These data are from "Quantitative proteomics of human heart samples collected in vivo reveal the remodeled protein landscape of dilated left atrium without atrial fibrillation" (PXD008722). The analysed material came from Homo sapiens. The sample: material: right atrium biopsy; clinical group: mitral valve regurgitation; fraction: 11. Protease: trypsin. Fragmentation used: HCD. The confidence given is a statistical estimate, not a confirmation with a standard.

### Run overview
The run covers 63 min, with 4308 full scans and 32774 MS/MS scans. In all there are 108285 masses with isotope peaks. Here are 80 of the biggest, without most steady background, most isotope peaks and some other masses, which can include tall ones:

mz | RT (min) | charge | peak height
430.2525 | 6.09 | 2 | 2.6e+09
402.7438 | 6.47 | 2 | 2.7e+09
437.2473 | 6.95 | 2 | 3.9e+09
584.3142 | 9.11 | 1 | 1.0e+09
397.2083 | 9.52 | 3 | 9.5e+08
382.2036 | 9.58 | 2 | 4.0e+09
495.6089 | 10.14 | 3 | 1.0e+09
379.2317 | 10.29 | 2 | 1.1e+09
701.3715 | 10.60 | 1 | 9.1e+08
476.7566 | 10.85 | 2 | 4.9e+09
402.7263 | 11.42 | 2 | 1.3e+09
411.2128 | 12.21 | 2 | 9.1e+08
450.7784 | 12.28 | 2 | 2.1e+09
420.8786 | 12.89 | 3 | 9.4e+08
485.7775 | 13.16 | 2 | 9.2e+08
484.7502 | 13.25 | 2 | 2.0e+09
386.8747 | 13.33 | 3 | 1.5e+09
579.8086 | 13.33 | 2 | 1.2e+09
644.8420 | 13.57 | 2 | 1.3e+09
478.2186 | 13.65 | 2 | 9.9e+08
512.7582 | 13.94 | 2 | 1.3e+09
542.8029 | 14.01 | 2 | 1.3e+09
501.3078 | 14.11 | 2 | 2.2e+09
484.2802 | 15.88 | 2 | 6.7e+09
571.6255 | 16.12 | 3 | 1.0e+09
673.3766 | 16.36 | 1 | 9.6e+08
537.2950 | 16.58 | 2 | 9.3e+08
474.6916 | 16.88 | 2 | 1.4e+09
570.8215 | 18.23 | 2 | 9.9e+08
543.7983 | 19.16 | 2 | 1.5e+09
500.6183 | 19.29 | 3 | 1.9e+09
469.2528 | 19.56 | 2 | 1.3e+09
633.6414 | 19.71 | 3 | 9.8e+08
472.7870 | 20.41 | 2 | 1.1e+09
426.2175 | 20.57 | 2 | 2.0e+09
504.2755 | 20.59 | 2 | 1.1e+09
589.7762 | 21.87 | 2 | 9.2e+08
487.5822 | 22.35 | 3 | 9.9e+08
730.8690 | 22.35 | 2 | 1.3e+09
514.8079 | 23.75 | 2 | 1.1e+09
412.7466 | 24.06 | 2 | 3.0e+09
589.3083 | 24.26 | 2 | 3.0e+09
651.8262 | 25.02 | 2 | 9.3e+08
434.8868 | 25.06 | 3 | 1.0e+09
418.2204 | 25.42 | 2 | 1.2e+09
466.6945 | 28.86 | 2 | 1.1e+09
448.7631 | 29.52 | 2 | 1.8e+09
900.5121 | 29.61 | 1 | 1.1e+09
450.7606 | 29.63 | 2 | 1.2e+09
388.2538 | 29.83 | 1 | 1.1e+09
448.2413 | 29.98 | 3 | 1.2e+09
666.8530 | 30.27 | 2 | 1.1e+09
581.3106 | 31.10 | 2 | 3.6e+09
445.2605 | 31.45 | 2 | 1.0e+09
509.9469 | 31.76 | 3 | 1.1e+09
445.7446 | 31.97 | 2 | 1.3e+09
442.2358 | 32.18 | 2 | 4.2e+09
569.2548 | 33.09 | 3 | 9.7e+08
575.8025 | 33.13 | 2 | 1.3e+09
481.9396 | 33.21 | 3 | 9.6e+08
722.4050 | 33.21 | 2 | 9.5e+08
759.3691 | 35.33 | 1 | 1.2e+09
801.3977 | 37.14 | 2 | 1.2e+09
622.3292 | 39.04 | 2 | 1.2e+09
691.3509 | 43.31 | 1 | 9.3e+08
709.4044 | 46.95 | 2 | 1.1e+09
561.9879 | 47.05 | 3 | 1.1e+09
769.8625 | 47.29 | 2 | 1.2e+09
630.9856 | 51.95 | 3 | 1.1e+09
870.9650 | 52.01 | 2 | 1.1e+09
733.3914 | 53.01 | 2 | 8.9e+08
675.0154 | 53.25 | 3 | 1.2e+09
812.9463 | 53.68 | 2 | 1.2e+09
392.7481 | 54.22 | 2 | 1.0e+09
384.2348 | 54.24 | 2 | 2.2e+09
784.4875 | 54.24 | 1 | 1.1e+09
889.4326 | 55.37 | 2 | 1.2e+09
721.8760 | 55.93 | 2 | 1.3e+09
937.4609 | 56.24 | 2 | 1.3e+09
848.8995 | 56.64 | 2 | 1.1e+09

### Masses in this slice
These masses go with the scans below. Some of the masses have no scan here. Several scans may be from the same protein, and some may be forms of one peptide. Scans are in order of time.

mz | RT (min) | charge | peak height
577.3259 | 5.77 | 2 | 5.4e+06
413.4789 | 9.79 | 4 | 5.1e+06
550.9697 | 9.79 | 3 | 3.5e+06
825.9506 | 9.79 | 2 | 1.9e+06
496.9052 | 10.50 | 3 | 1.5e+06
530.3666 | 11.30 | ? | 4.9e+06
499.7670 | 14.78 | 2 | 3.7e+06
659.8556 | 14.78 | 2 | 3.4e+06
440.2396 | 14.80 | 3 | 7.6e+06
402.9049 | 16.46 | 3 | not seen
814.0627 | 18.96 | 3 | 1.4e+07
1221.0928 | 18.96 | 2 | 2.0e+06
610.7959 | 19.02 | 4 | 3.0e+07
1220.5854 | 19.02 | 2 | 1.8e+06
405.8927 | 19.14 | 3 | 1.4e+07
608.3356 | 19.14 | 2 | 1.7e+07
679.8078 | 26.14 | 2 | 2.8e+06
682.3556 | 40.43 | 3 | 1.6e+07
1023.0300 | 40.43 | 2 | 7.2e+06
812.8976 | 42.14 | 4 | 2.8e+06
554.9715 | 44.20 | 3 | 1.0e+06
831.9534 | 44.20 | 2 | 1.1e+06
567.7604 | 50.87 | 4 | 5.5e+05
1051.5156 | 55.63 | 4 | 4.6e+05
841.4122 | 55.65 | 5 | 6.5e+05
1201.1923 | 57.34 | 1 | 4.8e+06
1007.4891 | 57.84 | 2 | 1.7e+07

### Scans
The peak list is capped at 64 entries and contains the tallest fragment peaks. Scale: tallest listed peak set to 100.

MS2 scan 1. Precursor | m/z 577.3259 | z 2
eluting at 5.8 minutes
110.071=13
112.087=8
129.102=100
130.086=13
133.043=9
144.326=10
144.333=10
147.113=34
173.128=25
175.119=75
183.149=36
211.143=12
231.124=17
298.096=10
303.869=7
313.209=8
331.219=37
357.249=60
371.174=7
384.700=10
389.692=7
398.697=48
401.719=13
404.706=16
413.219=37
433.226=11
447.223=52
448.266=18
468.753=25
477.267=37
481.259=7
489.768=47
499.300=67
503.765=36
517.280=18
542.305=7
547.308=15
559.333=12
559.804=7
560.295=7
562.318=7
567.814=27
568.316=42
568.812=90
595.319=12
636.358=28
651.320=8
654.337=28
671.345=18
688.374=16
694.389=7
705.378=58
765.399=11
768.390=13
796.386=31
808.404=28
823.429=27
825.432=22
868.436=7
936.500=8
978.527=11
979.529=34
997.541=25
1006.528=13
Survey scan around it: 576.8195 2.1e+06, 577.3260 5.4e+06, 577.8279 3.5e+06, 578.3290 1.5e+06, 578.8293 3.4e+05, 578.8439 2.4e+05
Fragment matches:
110.071  Imm-H
112.087  Imm-R-NH3
173.128  a2+
175.119  y1+
313.209  y2-H2O+
331.219  y2+
404.706  y6-NH3++
413.219  y6++
448.266  b4-H2O+
468.753  y7-NH3++
477.267  y7++
481.259  b8-H2O++
542.305  y4-NH3+
559.333  y4+
568.316  parent-H2O++
568.812  parent-NH3++
595.319  b5+
671.345  y5-NH3+
688.374  y5+
694.389  b6+
808.404  y6-NH3+
823.429  b7+
825.432  y6+
936.500  y7-NH3+
979.529  b8+
Plausible peptides:
1. SIKHEVERR [near certain]

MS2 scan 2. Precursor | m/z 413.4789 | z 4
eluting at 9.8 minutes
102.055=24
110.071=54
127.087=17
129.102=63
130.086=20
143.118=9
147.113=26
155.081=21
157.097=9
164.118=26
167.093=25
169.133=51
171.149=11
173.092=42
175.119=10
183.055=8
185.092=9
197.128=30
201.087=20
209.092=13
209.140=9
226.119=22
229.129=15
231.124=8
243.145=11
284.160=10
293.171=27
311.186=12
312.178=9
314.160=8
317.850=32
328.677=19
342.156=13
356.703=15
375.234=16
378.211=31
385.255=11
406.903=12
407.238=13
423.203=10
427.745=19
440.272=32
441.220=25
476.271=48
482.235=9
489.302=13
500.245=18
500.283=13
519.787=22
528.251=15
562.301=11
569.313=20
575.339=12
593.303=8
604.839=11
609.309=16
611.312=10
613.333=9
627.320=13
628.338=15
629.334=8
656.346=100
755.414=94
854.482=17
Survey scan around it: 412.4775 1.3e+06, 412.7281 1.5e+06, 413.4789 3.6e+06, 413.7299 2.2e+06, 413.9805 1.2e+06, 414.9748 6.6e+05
Fragment matches:
102.055  Imm-E
110.071  Imm-H
129.102  y1-H2O+
130.086  y1-NH3+
147.113  y1+
157.097  int SP-CO
169.133  int PV-CO
173.092  a2+
185.092  int SP
197.128  int PV
201.087  b2+
243.145  int NK
284.160  int SPV
317.850  y8+++
328.677  y5++
378.211  y6++
427.745  y7++
440.272  y3+
476.271  y8++
482.235  b5-H2O+
500.245  b5+
519.787  y9++
569.313  y4+
604.839  y11++
613.333  b6+
656.346  y5+
755.414  y6+
854.482  y7+
Plausible peptides:
1. AENKGISPVVSEHRK [near certain]

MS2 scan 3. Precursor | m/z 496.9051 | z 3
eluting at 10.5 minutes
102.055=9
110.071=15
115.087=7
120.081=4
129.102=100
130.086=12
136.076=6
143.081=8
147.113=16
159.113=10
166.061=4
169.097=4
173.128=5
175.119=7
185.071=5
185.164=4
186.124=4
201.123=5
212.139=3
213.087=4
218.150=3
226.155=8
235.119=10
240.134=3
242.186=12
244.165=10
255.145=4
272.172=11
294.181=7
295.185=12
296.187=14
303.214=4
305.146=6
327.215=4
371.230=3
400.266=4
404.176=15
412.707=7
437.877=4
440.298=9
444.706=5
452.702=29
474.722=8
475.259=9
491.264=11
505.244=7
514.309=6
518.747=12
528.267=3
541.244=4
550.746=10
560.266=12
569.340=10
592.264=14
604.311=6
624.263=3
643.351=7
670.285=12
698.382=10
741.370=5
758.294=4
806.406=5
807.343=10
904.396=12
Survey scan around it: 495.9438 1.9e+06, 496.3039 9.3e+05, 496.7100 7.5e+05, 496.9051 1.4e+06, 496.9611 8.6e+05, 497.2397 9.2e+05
Fragment matches: no ion series assigned
Plausible peptides: unknown

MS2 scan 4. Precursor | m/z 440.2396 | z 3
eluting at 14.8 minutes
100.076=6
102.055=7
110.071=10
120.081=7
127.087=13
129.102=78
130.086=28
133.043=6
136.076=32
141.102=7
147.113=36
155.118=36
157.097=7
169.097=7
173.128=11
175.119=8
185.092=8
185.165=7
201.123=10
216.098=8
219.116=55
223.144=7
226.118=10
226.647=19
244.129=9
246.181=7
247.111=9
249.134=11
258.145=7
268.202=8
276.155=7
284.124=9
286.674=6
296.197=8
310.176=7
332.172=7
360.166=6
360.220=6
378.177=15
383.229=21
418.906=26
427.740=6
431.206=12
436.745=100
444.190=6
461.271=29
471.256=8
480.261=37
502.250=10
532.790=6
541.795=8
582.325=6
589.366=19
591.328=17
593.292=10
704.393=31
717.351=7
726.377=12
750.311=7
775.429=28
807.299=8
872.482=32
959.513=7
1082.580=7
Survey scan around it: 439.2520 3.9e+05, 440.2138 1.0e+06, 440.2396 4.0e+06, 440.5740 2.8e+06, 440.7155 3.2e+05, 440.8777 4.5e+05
Fragment matches:
129.102  y1-H2O+
130.086  y1-NH3+
141.102  int PA-CO
147.113  y1+
157.097  int SP-CO
169.097  int PA
173.128  int LS-CO
185.092  int SP
201.123  int LS
216.098  int TN
219.116  a2+
244.129  int DK
246.181  y2+
247.111  b2+
284.124  int PAD
286.674  y5-NH3++
296.197  b3-CH4SO+
360.220  y3+
383.229  b4-CH4SO+
418.906  parent-CH4SO+++
427.740  y8-H2O++
436.745  y8++
461.271  y4+
471.256  y9-H2O++
480.261  y9++
589.366  y5+
704.393  y6+
775.429  y7+
872.482  y8+
959.513  y9+
Plausible peptides:
1. M[+15.9949]VLSPADKTNVK [near certain]

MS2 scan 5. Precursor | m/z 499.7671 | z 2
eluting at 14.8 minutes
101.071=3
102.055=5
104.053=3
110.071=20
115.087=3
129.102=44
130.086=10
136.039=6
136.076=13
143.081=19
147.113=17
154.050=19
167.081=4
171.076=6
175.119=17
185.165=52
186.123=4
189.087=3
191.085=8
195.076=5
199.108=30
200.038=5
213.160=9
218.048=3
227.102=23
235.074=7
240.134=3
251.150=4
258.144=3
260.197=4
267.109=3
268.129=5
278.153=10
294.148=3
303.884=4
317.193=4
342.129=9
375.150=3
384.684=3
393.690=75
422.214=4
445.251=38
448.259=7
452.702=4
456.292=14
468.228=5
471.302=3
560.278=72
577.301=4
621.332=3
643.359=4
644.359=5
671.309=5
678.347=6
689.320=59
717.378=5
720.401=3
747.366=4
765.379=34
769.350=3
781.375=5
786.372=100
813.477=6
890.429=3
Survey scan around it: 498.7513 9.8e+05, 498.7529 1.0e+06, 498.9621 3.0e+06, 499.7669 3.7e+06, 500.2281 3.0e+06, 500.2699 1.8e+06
Fragment matches:
102.055  Imm-E
115.087  int AA-CO
143.081  int AA
175.119  y1+
185.165  a2+
199.108  int PE-CO
213.160  b2+
227.102  int PE
317.193  y3+
342.129  int PED
384.684  y8-H2O++
393.690  y8++
445.251  y5+
560.278  y6+
671.309  y7-H2O+
689.320  y7+
769.350  y8-NH3+
786.372  y8+
Plausible peptides:
1. VIPEDGAAAR [near certain]

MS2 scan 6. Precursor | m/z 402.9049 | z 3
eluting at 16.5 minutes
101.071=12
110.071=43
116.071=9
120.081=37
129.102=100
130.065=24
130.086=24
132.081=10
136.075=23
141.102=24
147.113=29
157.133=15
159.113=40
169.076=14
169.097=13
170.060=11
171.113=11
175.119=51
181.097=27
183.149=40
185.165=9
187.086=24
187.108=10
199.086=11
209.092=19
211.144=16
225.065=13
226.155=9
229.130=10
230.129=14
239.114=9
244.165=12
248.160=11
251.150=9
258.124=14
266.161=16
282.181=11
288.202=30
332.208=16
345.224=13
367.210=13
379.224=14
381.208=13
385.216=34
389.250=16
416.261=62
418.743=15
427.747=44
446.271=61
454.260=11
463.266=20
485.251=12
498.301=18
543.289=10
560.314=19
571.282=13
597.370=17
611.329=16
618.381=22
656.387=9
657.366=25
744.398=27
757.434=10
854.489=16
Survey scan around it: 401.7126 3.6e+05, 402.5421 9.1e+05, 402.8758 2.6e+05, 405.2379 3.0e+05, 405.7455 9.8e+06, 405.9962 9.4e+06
Fragment matches:
110.071  Imm-H
120.081  Imm-F
129.102  y1-H2O+
130.086  y1-NH3+
141.102  a2+
147.113  y1+
169.097  b2+
226.155  y2-H2O+
244.165  y2+
282.181  b3+
379.224  y6++
418.743  y7-H2O++
427.747  y7++
454.260  y8-H2O++
463.266  y8++
611.329  int PTFHK
656.387  y5+
757.434  y6+
854.489  y7+
Plausible peptides:
1. APIAPTFHKPK [near certain]

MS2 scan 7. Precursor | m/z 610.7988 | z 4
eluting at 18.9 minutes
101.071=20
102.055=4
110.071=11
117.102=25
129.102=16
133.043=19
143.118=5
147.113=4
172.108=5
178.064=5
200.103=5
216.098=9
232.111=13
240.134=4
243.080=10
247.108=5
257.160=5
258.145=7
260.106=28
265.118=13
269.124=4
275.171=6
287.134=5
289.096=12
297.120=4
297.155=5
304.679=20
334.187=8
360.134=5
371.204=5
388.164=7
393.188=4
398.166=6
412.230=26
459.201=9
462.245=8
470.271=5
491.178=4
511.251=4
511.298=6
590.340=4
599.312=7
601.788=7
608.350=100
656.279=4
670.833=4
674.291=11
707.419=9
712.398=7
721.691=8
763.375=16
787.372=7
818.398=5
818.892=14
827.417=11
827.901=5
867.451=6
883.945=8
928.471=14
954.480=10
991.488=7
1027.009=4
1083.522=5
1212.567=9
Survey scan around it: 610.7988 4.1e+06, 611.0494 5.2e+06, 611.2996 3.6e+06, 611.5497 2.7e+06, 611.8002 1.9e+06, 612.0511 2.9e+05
Fragment matches:
101.071  Imm-Q
102.055  Imm-E
110.071  Imm-H
129.102  y1-H2O+
133.043  Imm-C(cam)
147.113  y1+
172.108  int QA-CO
200.103  int QA
216.098  int SQ
232.111  a2+
257.160  y2-H2O+
258.145  y2-NH3+
260.106  b2+
269.124  int QAS-H2O
275.171  y2+
287.134  int QAS
289.096  int C[+57.0215]Q
304.679  y5++
334.187  int PVH
360.134  int C[+57.0215]QA
388.164  b3+
412.230  y3+
459.201  b4+
462.245  int PVHQ
511.298  y4+
608.350  y5+
656.279  b6-H2O+
670.833  y11++
674.291  b6+
707.419  y6+
763.375  y13++
787.372  b7+
818.398  y14-H2O++
818.892  y14-NH3++
867.451  y7+
883.945  y15++
954.480  y8+
991.488  y17++
1027.009  y18++
1083.522  y9+
1212.567  y10+
Plausible peptides:
1. VC[+57.0215]QASQLQGQKEESC[+57.0215]VPVHQK [near certain]

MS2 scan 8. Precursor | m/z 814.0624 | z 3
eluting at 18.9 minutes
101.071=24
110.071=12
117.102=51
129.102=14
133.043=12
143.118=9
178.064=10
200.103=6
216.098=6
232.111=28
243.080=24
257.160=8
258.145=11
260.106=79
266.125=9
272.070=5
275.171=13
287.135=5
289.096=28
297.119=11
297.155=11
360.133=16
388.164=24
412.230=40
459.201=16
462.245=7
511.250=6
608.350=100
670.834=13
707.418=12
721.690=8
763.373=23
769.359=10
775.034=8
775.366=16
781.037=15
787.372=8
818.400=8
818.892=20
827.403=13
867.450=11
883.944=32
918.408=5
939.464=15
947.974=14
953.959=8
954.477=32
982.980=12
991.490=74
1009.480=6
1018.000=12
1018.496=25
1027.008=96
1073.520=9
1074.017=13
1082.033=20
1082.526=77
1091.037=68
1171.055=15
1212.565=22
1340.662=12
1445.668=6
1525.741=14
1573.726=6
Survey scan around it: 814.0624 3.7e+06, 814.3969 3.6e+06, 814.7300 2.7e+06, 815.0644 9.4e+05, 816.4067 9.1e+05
The same neutral mass as scan 7, in a different charge state and at about the same time. The peaks in common include that scan's y7+, y8+, y10+, y11++, y13++, y15++, y17++ and y18++.
Fragment matches:
101.071  Imm-Q
110.071  Imm-H
129.102  y1-H2O+
133.043  Imm-C(cam)
200.103  int QA
216.098  int SQ
232.111  a2+
257.160  y2-H2O+
258.145  y2-NH3+
260.106  b2+
266.125  int HQ
275.171  y2+
287.135  int QAS
289.096  int C[+57.0215]Q
360.133  int C[+57.0215]QA
388.164  b3+
412.230  y3+
459.201  b4+
462.245  int PVHQ
608.350  y5+
670.834  y11++
707.418  y6+
763.373  y13++
769.359  b7-H2O+
781.037  y20+++
787.372  b7+
818.400  y14-H2O++
818.892  y14-NH3++
827.403  y14++
867.450  y7+
883.944  y15++
939.464  y16-NH3++
947.974  y16++
954.477  y8+
982.980  y17-NH3++
991.490  y17++
1018.000  y18-H2O++
1018.496  y18-NH3++
1027.008  y18++
1082.033  y19-H2O++
1091.037  y19++
1171.055  y20++
1212.565  y10+
1340.662  y11+
1525.741  y13+
1573.726  b14+
Plausible peptides:
1. VC[+57.0215]QASQLQGQKEESC[+57.0215]VPVHQK [near certain]

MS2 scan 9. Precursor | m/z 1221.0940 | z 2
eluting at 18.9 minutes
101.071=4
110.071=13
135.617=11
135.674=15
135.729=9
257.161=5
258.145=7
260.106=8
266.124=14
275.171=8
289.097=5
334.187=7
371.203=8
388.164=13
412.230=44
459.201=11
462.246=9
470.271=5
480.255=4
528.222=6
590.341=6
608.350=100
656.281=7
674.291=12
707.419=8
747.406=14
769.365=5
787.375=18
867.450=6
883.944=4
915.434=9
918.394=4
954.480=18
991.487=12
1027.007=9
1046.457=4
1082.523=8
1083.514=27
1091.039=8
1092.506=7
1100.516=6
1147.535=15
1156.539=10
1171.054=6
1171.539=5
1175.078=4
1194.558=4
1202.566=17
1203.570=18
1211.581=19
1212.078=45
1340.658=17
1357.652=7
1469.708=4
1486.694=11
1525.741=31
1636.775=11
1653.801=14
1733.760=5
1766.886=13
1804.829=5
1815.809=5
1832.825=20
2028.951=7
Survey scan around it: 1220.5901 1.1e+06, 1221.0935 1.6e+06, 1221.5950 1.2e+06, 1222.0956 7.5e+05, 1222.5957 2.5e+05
Fragment matches:
101.071  Imm-Q
110.071  Imm-H
257.161  y2-H2O+
258.145  y2-NH3+
260.106  b2+
266.124  int HQ
275.171  y2+
289.097  int C[+57.0215]Q
334.187  int PVH
388.164  b3+
412.230  y3+
459.201  b4+
462.246  int PVHQ
528.222  b5-H2O+
608.350  y5+
656.281  b6-H2O+
674.291  b6+
707.419  y6+
769.365  b7-H2O+
787.375  b7+
867.450  y7+
883.944  y15++
915.434  b8+
954.480  y8+
991.487  y17++
1027.007  y18++
1091.039  y19++
1100.516  b10+
1147.535  b20++
1171.054  y20++
1194.558  y10-H2O+
1211.581  parent-H2O++
1212.078  parent-NH3++
1340.658  y11+
1357.652  b12+
1486.694  b13+
1525.741  y13+
1636.775  y14-NH3+
1653.801  y14+
1733.760  b15+
1766.886  y15+
1804.829  a16+
1815.809  b16-NH3+
1832.825  b16+
2028.951  b18+
Plausible peptides:
1. VC[+57.0215]QASQLQGQKEESC[+57.0215]VPVHQK with an M+1 precursor [near certain]

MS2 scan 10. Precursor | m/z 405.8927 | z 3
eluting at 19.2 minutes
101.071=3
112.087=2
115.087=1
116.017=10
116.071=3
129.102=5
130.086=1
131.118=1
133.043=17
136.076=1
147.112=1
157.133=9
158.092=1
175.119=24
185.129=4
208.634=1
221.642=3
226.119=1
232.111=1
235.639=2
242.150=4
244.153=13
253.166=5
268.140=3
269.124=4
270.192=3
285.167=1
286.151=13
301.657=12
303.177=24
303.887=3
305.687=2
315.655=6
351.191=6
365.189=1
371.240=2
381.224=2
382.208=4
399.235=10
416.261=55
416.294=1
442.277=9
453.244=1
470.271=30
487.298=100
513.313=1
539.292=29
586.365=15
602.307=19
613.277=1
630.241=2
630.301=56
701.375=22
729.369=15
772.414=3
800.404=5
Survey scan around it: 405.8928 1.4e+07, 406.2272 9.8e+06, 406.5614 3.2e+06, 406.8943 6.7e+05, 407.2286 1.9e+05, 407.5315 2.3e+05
Fragment matches:
101.071  Imm-Q
112.087  Imm-R-NH3
133.043  Imm-C(cam)
157.133  int AL-CO
158.092  y1-NH3+
175.119  y1+
185.129  int AL
208.634  y3++
235.639  b4++
242.150  int LQ
244.153  y4++
253.166  b2-NH3+
270.192  b2+
285.167  y2-H2O+
286.151  y2-NH3+
303.177  y2+
315.655  b5++
365.189  b6++
371.240  a3+
381.224  b3-H2O+
382.208  b3-NH3+
399.235  b3+
416.261  y3+
442.277  a4+
453.244  b4-NH3+
470.271  b4+
487.298  y4+
586.365  y5+
602.307  a5+
613.277  b5-NH3+
630.301  b5+
701.375  a6+
729.369  b6+
772.414  a7+
800.404  b7+
Plausible peptides:
1. LREAC[+57.0215]VALQR [near certain]

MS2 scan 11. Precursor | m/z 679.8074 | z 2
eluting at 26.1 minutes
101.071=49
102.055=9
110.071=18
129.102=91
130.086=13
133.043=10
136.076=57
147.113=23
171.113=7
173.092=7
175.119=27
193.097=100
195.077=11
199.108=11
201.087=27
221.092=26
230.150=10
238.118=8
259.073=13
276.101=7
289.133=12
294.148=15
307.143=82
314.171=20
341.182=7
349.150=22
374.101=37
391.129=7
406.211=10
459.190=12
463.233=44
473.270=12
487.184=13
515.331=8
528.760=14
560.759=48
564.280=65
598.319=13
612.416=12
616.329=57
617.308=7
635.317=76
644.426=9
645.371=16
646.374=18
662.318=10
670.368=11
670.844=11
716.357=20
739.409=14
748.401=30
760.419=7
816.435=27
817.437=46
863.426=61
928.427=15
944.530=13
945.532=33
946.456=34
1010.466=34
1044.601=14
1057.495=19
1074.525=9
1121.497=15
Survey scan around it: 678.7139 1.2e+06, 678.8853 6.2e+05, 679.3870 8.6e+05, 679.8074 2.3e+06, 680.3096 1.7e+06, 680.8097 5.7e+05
Fragment matches:
101.071  Imm-Q
129.102  y1-H2O+
130.086  y1-NH3+
133.043  Imm-C(cam)
136.076  Imm-Y
147.113  y1+
173.092  int AT
193.097  a2+
221.092  b2+
276.101  int QM[+15.9949]
289.133  y2-H2O+
307.143  y2+
349.150  b3+
391.129  int QM[+15.9949]D
406.211  y3+
463.233  y4+
560.759  y10-H2O++
564.280  y5+
617.308  y6-H2O+
635.317  y6+
748.401  y7+
863.426  y8+
1010.466  y9+
1074.525  y10-CH4SO+
1121.497  y10-NH3+
Plausible peptides:
1. GYQM[+15.9949]DLATGVC[+57.0215]K [near certain]

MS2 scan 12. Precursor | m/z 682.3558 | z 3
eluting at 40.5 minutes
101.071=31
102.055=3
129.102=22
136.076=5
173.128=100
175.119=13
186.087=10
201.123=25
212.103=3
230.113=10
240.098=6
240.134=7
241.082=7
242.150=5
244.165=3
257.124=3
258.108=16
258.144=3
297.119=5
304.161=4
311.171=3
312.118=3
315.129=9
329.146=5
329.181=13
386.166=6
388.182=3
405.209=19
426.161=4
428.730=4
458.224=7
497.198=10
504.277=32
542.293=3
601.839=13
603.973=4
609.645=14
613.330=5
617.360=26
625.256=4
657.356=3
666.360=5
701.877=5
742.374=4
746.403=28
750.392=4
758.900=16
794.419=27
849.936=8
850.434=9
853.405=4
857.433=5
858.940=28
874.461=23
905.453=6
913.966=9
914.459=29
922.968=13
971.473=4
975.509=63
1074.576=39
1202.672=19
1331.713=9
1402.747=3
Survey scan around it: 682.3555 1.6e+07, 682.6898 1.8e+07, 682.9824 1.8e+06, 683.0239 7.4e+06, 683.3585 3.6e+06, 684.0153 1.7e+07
Fragment matches:
101.071  Imm-Q
102.055  Imm-E
173.128  a2+
175.119  y1+
186.087  int AN
201.123  b2+
212.103  int TQ-H2O
230.113  int TQ
240.098  int QE-H2O
240.134  int EK-H2O
242.150  int LQ
257.124  int ANA
258.108  int QE
258.144  int EK
297.119  int EAN-H2O
304.161  y2+
311.171  b3-H2O+
315.129  int EAN
329.146  int QEA
329.181  b3+
386.166  int EANA
388.182  y3-NH3+
405.209  y3+
428.730  y7-H2O++
458.224  b4+
504.277  y4+
601.839  y10++
617.360  y5+
657.356  y11-H2O++
666.360  y11++
701.877  y12++
746.403  y6+
750.392  y13-NH3++
758.900  y13++
794.419  y14++
849.936  y15-H2O++
850.434  y15-NH3++
857.433  y7-NH3+
858.940  y15++
874.461  y7+
913.966  y16-H2O++
914.459  y16-NH3++
922.968  y16++
971.473  b9+
975.509  y8+
1074.576  y9+
1202.672  y10+
1331.713  y11+
1402.747  y12+
Plausible peptides:
1. SLQEANAEKVTQEIVTER [near certain]

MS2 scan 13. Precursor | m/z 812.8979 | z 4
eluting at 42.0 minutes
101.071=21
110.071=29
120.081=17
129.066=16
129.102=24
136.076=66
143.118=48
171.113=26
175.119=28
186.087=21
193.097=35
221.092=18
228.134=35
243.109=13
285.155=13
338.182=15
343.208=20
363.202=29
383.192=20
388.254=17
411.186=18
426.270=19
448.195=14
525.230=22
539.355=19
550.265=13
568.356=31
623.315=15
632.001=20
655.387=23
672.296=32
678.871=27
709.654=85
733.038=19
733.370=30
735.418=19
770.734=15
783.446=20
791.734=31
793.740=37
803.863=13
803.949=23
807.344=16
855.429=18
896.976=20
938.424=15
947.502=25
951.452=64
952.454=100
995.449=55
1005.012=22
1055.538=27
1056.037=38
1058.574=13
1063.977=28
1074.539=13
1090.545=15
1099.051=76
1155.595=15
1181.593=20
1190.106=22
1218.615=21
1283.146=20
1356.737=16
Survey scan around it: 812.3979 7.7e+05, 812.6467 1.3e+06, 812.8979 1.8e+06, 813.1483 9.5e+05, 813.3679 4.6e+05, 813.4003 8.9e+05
Fragment matches: no ion series assigned
Plausible peptides: no peptide assigned

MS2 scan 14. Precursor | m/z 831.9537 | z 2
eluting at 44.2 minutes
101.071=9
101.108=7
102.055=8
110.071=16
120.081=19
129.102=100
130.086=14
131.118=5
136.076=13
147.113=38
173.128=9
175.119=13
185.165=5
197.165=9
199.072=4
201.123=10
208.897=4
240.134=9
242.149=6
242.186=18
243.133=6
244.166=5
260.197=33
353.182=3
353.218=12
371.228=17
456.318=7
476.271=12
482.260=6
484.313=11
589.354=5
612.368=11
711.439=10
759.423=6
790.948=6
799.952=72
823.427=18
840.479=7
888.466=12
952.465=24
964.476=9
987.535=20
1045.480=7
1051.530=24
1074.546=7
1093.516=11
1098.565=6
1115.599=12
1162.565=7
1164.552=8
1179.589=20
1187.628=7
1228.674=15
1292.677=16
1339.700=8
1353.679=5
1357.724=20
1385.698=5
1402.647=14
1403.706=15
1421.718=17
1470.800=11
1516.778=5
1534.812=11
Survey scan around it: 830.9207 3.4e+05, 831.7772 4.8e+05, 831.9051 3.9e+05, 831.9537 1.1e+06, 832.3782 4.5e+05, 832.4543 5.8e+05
Fragment matches:
101.071  Imm-Q
101.108  a1+
102.055  Imm-E
129.102  y1-H2O+
130.086  y1-NH3+
147.113  y1+
173.128  int LS-CO
201.123  int LS
242.149  int LQ
242.186  b2+
243.133  int LE
260.197  y2+
353.218  b3-H2O+
371.228  b3+
456.318  a4+
476.271  y4+
484.313  b4+
589.354  y5+
612.368  b5+
711.439  b6+
759.423  y7-CH4SO+
799.952  parent-CH4SO++
823.427  y7+
840.479  b7+
888.466  y8-CH4SO+
952.465  y8+
987.535  y9-CH4SO+
1051.530  y9+
1074.546  b9+
1115.599  y10-CH4SO+
1162.565  y10-NH3+
1179.589  y10+
1187.628  b10+
1228.674  y11-CH4SO+
1292.677  y11+
1339.700  b12-CH4SO+
1357.724  y12-CH4SO+
1385.698  b12-H2O+
1403.706  b12+
1421.718  y12+
1470.800  y13-CH4SO+
1516.778  b13+
1534.812  y13+
Plausible peptides:
1. KLELQVESM[+15.9949]LSEIK [near certain]

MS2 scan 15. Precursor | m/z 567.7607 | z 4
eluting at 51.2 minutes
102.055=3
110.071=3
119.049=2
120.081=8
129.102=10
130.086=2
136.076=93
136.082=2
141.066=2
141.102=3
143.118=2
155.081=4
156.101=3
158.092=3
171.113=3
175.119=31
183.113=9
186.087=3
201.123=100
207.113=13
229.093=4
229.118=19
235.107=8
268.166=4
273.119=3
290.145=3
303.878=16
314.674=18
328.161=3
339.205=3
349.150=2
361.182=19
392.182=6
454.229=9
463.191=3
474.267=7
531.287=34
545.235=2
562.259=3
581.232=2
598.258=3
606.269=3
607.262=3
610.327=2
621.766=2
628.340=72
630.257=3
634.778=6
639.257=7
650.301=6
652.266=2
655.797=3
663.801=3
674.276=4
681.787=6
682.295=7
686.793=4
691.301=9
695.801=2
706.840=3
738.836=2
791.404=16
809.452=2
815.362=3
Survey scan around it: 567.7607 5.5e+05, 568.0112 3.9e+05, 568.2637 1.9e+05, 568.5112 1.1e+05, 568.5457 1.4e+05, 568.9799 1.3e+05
Fragment matches: no ion series assigned
Plausible peptides: unidentified

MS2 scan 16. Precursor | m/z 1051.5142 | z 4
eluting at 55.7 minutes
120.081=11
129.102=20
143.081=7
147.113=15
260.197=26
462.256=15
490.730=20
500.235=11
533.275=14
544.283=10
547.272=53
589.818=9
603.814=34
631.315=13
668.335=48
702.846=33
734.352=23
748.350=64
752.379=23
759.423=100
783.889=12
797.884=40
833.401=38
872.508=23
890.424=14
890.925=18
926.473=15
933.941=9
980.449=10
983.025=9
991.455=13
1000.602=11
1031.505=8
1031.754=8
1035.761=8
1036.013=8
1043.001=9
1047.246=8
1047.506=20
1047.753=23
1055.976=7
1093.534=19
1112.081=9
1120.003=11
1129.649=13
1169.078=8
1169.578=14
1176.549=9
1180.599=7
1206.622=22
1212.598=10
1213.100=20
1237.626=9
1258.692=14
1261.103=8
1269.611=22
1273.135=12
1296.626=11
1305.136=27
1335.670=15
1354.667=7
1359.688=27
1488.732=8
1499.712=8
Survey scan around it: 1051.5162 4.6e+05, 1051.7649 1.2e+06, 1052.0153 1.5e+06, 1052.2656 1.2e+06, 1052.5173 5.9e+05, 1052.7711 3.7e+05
Fragment matches:
120.081  Imm-F
129.102  y1-H2O+
143.081  b2+
147.113  y1+
260.197  y2+
462.256  y4+
490.730  b9++
500.235  int PSISD
547.272  b10++
603.814  b11++
668.335  b12++
748.350  b13++
759.423  y7+
797.884  b14++
833.401  b15++
872.508  y8+
890.424  b16++
890.925  b16++ iso1
926.473  y16++
933.941  b17++
980.449  b9+
991.455  b18++
1000.602  y9+
1047.246  parent-NH3++++
1055.976  b19++
1093.534  b10+
1120.003  b20++
1129.649  y10+
1169.078  y20++
1169.578  y20++ iso1
1176.549  b21++
1180.599  y21-CH4SO++
1206.622  b11+
1212.598  y21++
1213.100  y21++ iso1
1258.692  y11+
1261.103  y22-NH3++
1269.611  y22++
1273.135  y23-CH4SO++
1296.626  y23-NH3++
1305.136  y23++
1335.670  b12+
1354.667  y24++
Plausible peptides:
1. AAATDHRQELIEC[+57.0215]VANSDEQLGEM[+15.9949]FLEEKIPSISDLK [near certain]

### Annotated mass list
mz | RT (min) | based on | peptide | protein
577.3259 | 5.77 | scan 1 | SIKHEVERR | CLPB
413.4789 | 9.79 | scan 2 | AENKGISPVVSEHRK | ATXN2
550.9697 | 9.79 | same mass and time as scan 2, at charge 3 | AENKGISPVVSEHRK | ATXN2
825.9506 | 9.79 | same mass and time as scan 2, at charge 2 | AENKGISPVVSEHRK | ATXN2
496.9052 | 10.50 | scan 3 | unlabelled | -
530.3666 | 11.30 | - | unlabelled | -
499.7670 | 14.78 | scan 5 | VIPEDGAAAR | OGDHL
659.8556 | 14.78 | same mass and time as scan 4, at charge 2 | M[+15.9949]VLSPADKTNVK | HBA1 (or a close relative)
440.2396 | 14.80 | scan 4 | M[+15.9949]VLSPADKTNVK | HBA1 (or a close relative)
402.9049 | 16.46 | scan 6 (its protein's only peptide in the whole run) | APIAPTFHKPK | VSTM4 (rests on one peptide)
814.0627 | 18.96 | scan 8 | VC[+57.0215]QASQLQGQKEESC[+57.0215]VPVHQK | AKAP1
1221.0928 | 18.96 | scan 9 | VC[+57.0215]QASQLQGQKEESC[+57.0215]VPVHQK with an M+1 precursor | AKAP1
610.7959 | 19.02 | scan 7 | VC[+57.0215]QASQLQGQKEESC[+57.0215]VPVHQK | AKAP1
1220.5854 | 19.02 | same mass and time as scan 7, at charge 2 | VC[+57.0215]QASQLQGQKEESC[+57.0215]VPVHQK | AKAP1
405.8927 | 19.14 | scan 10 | LREAC[+57.0215]VALQR | KANK3
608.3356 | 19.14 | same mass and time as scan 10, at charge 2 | LREAC[+57.0215]VALQR | KANK3
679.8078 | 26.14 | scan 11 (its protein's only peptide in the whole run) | GYQM[+15.9949]DLATGVC[+57.0215]K | VLDLR (rests on one peptide)
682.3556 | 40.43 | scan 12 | SLQEANAEKVTQEIVTER | DSG2
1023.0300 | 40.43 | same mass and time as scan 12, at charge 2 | SLQEANAEKVTQEIVTER | DSG2
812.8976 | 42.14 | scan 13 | unlabelled | -
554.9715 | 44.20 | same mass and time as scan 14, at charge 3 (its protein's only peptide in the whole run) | KLELQVESM[+15.9949]LSEIK | OPTN (rests on one peptide)
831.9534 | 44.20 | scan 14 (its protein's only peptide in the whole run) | KLELQVESM[+15.9949]LSEIK | OPTN (rests on one peptide)
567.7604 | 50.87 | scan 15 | unlabelled | -
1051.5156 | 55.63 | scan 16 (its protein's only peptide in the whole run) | AAATDHRQELIEC[+57.0215]VANSDEQLGEM[+15.9949]FLEEKIPSISDLK | GFM1 (rests on one peptide)
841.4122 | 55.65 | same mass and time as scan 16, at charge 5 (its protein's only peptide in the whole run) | AAATDHRQELIEC[+57.0215]VANSDEQLGEM[+15.9949]FLEEKIPSISDLK | GFM1 (rests on one peptide)
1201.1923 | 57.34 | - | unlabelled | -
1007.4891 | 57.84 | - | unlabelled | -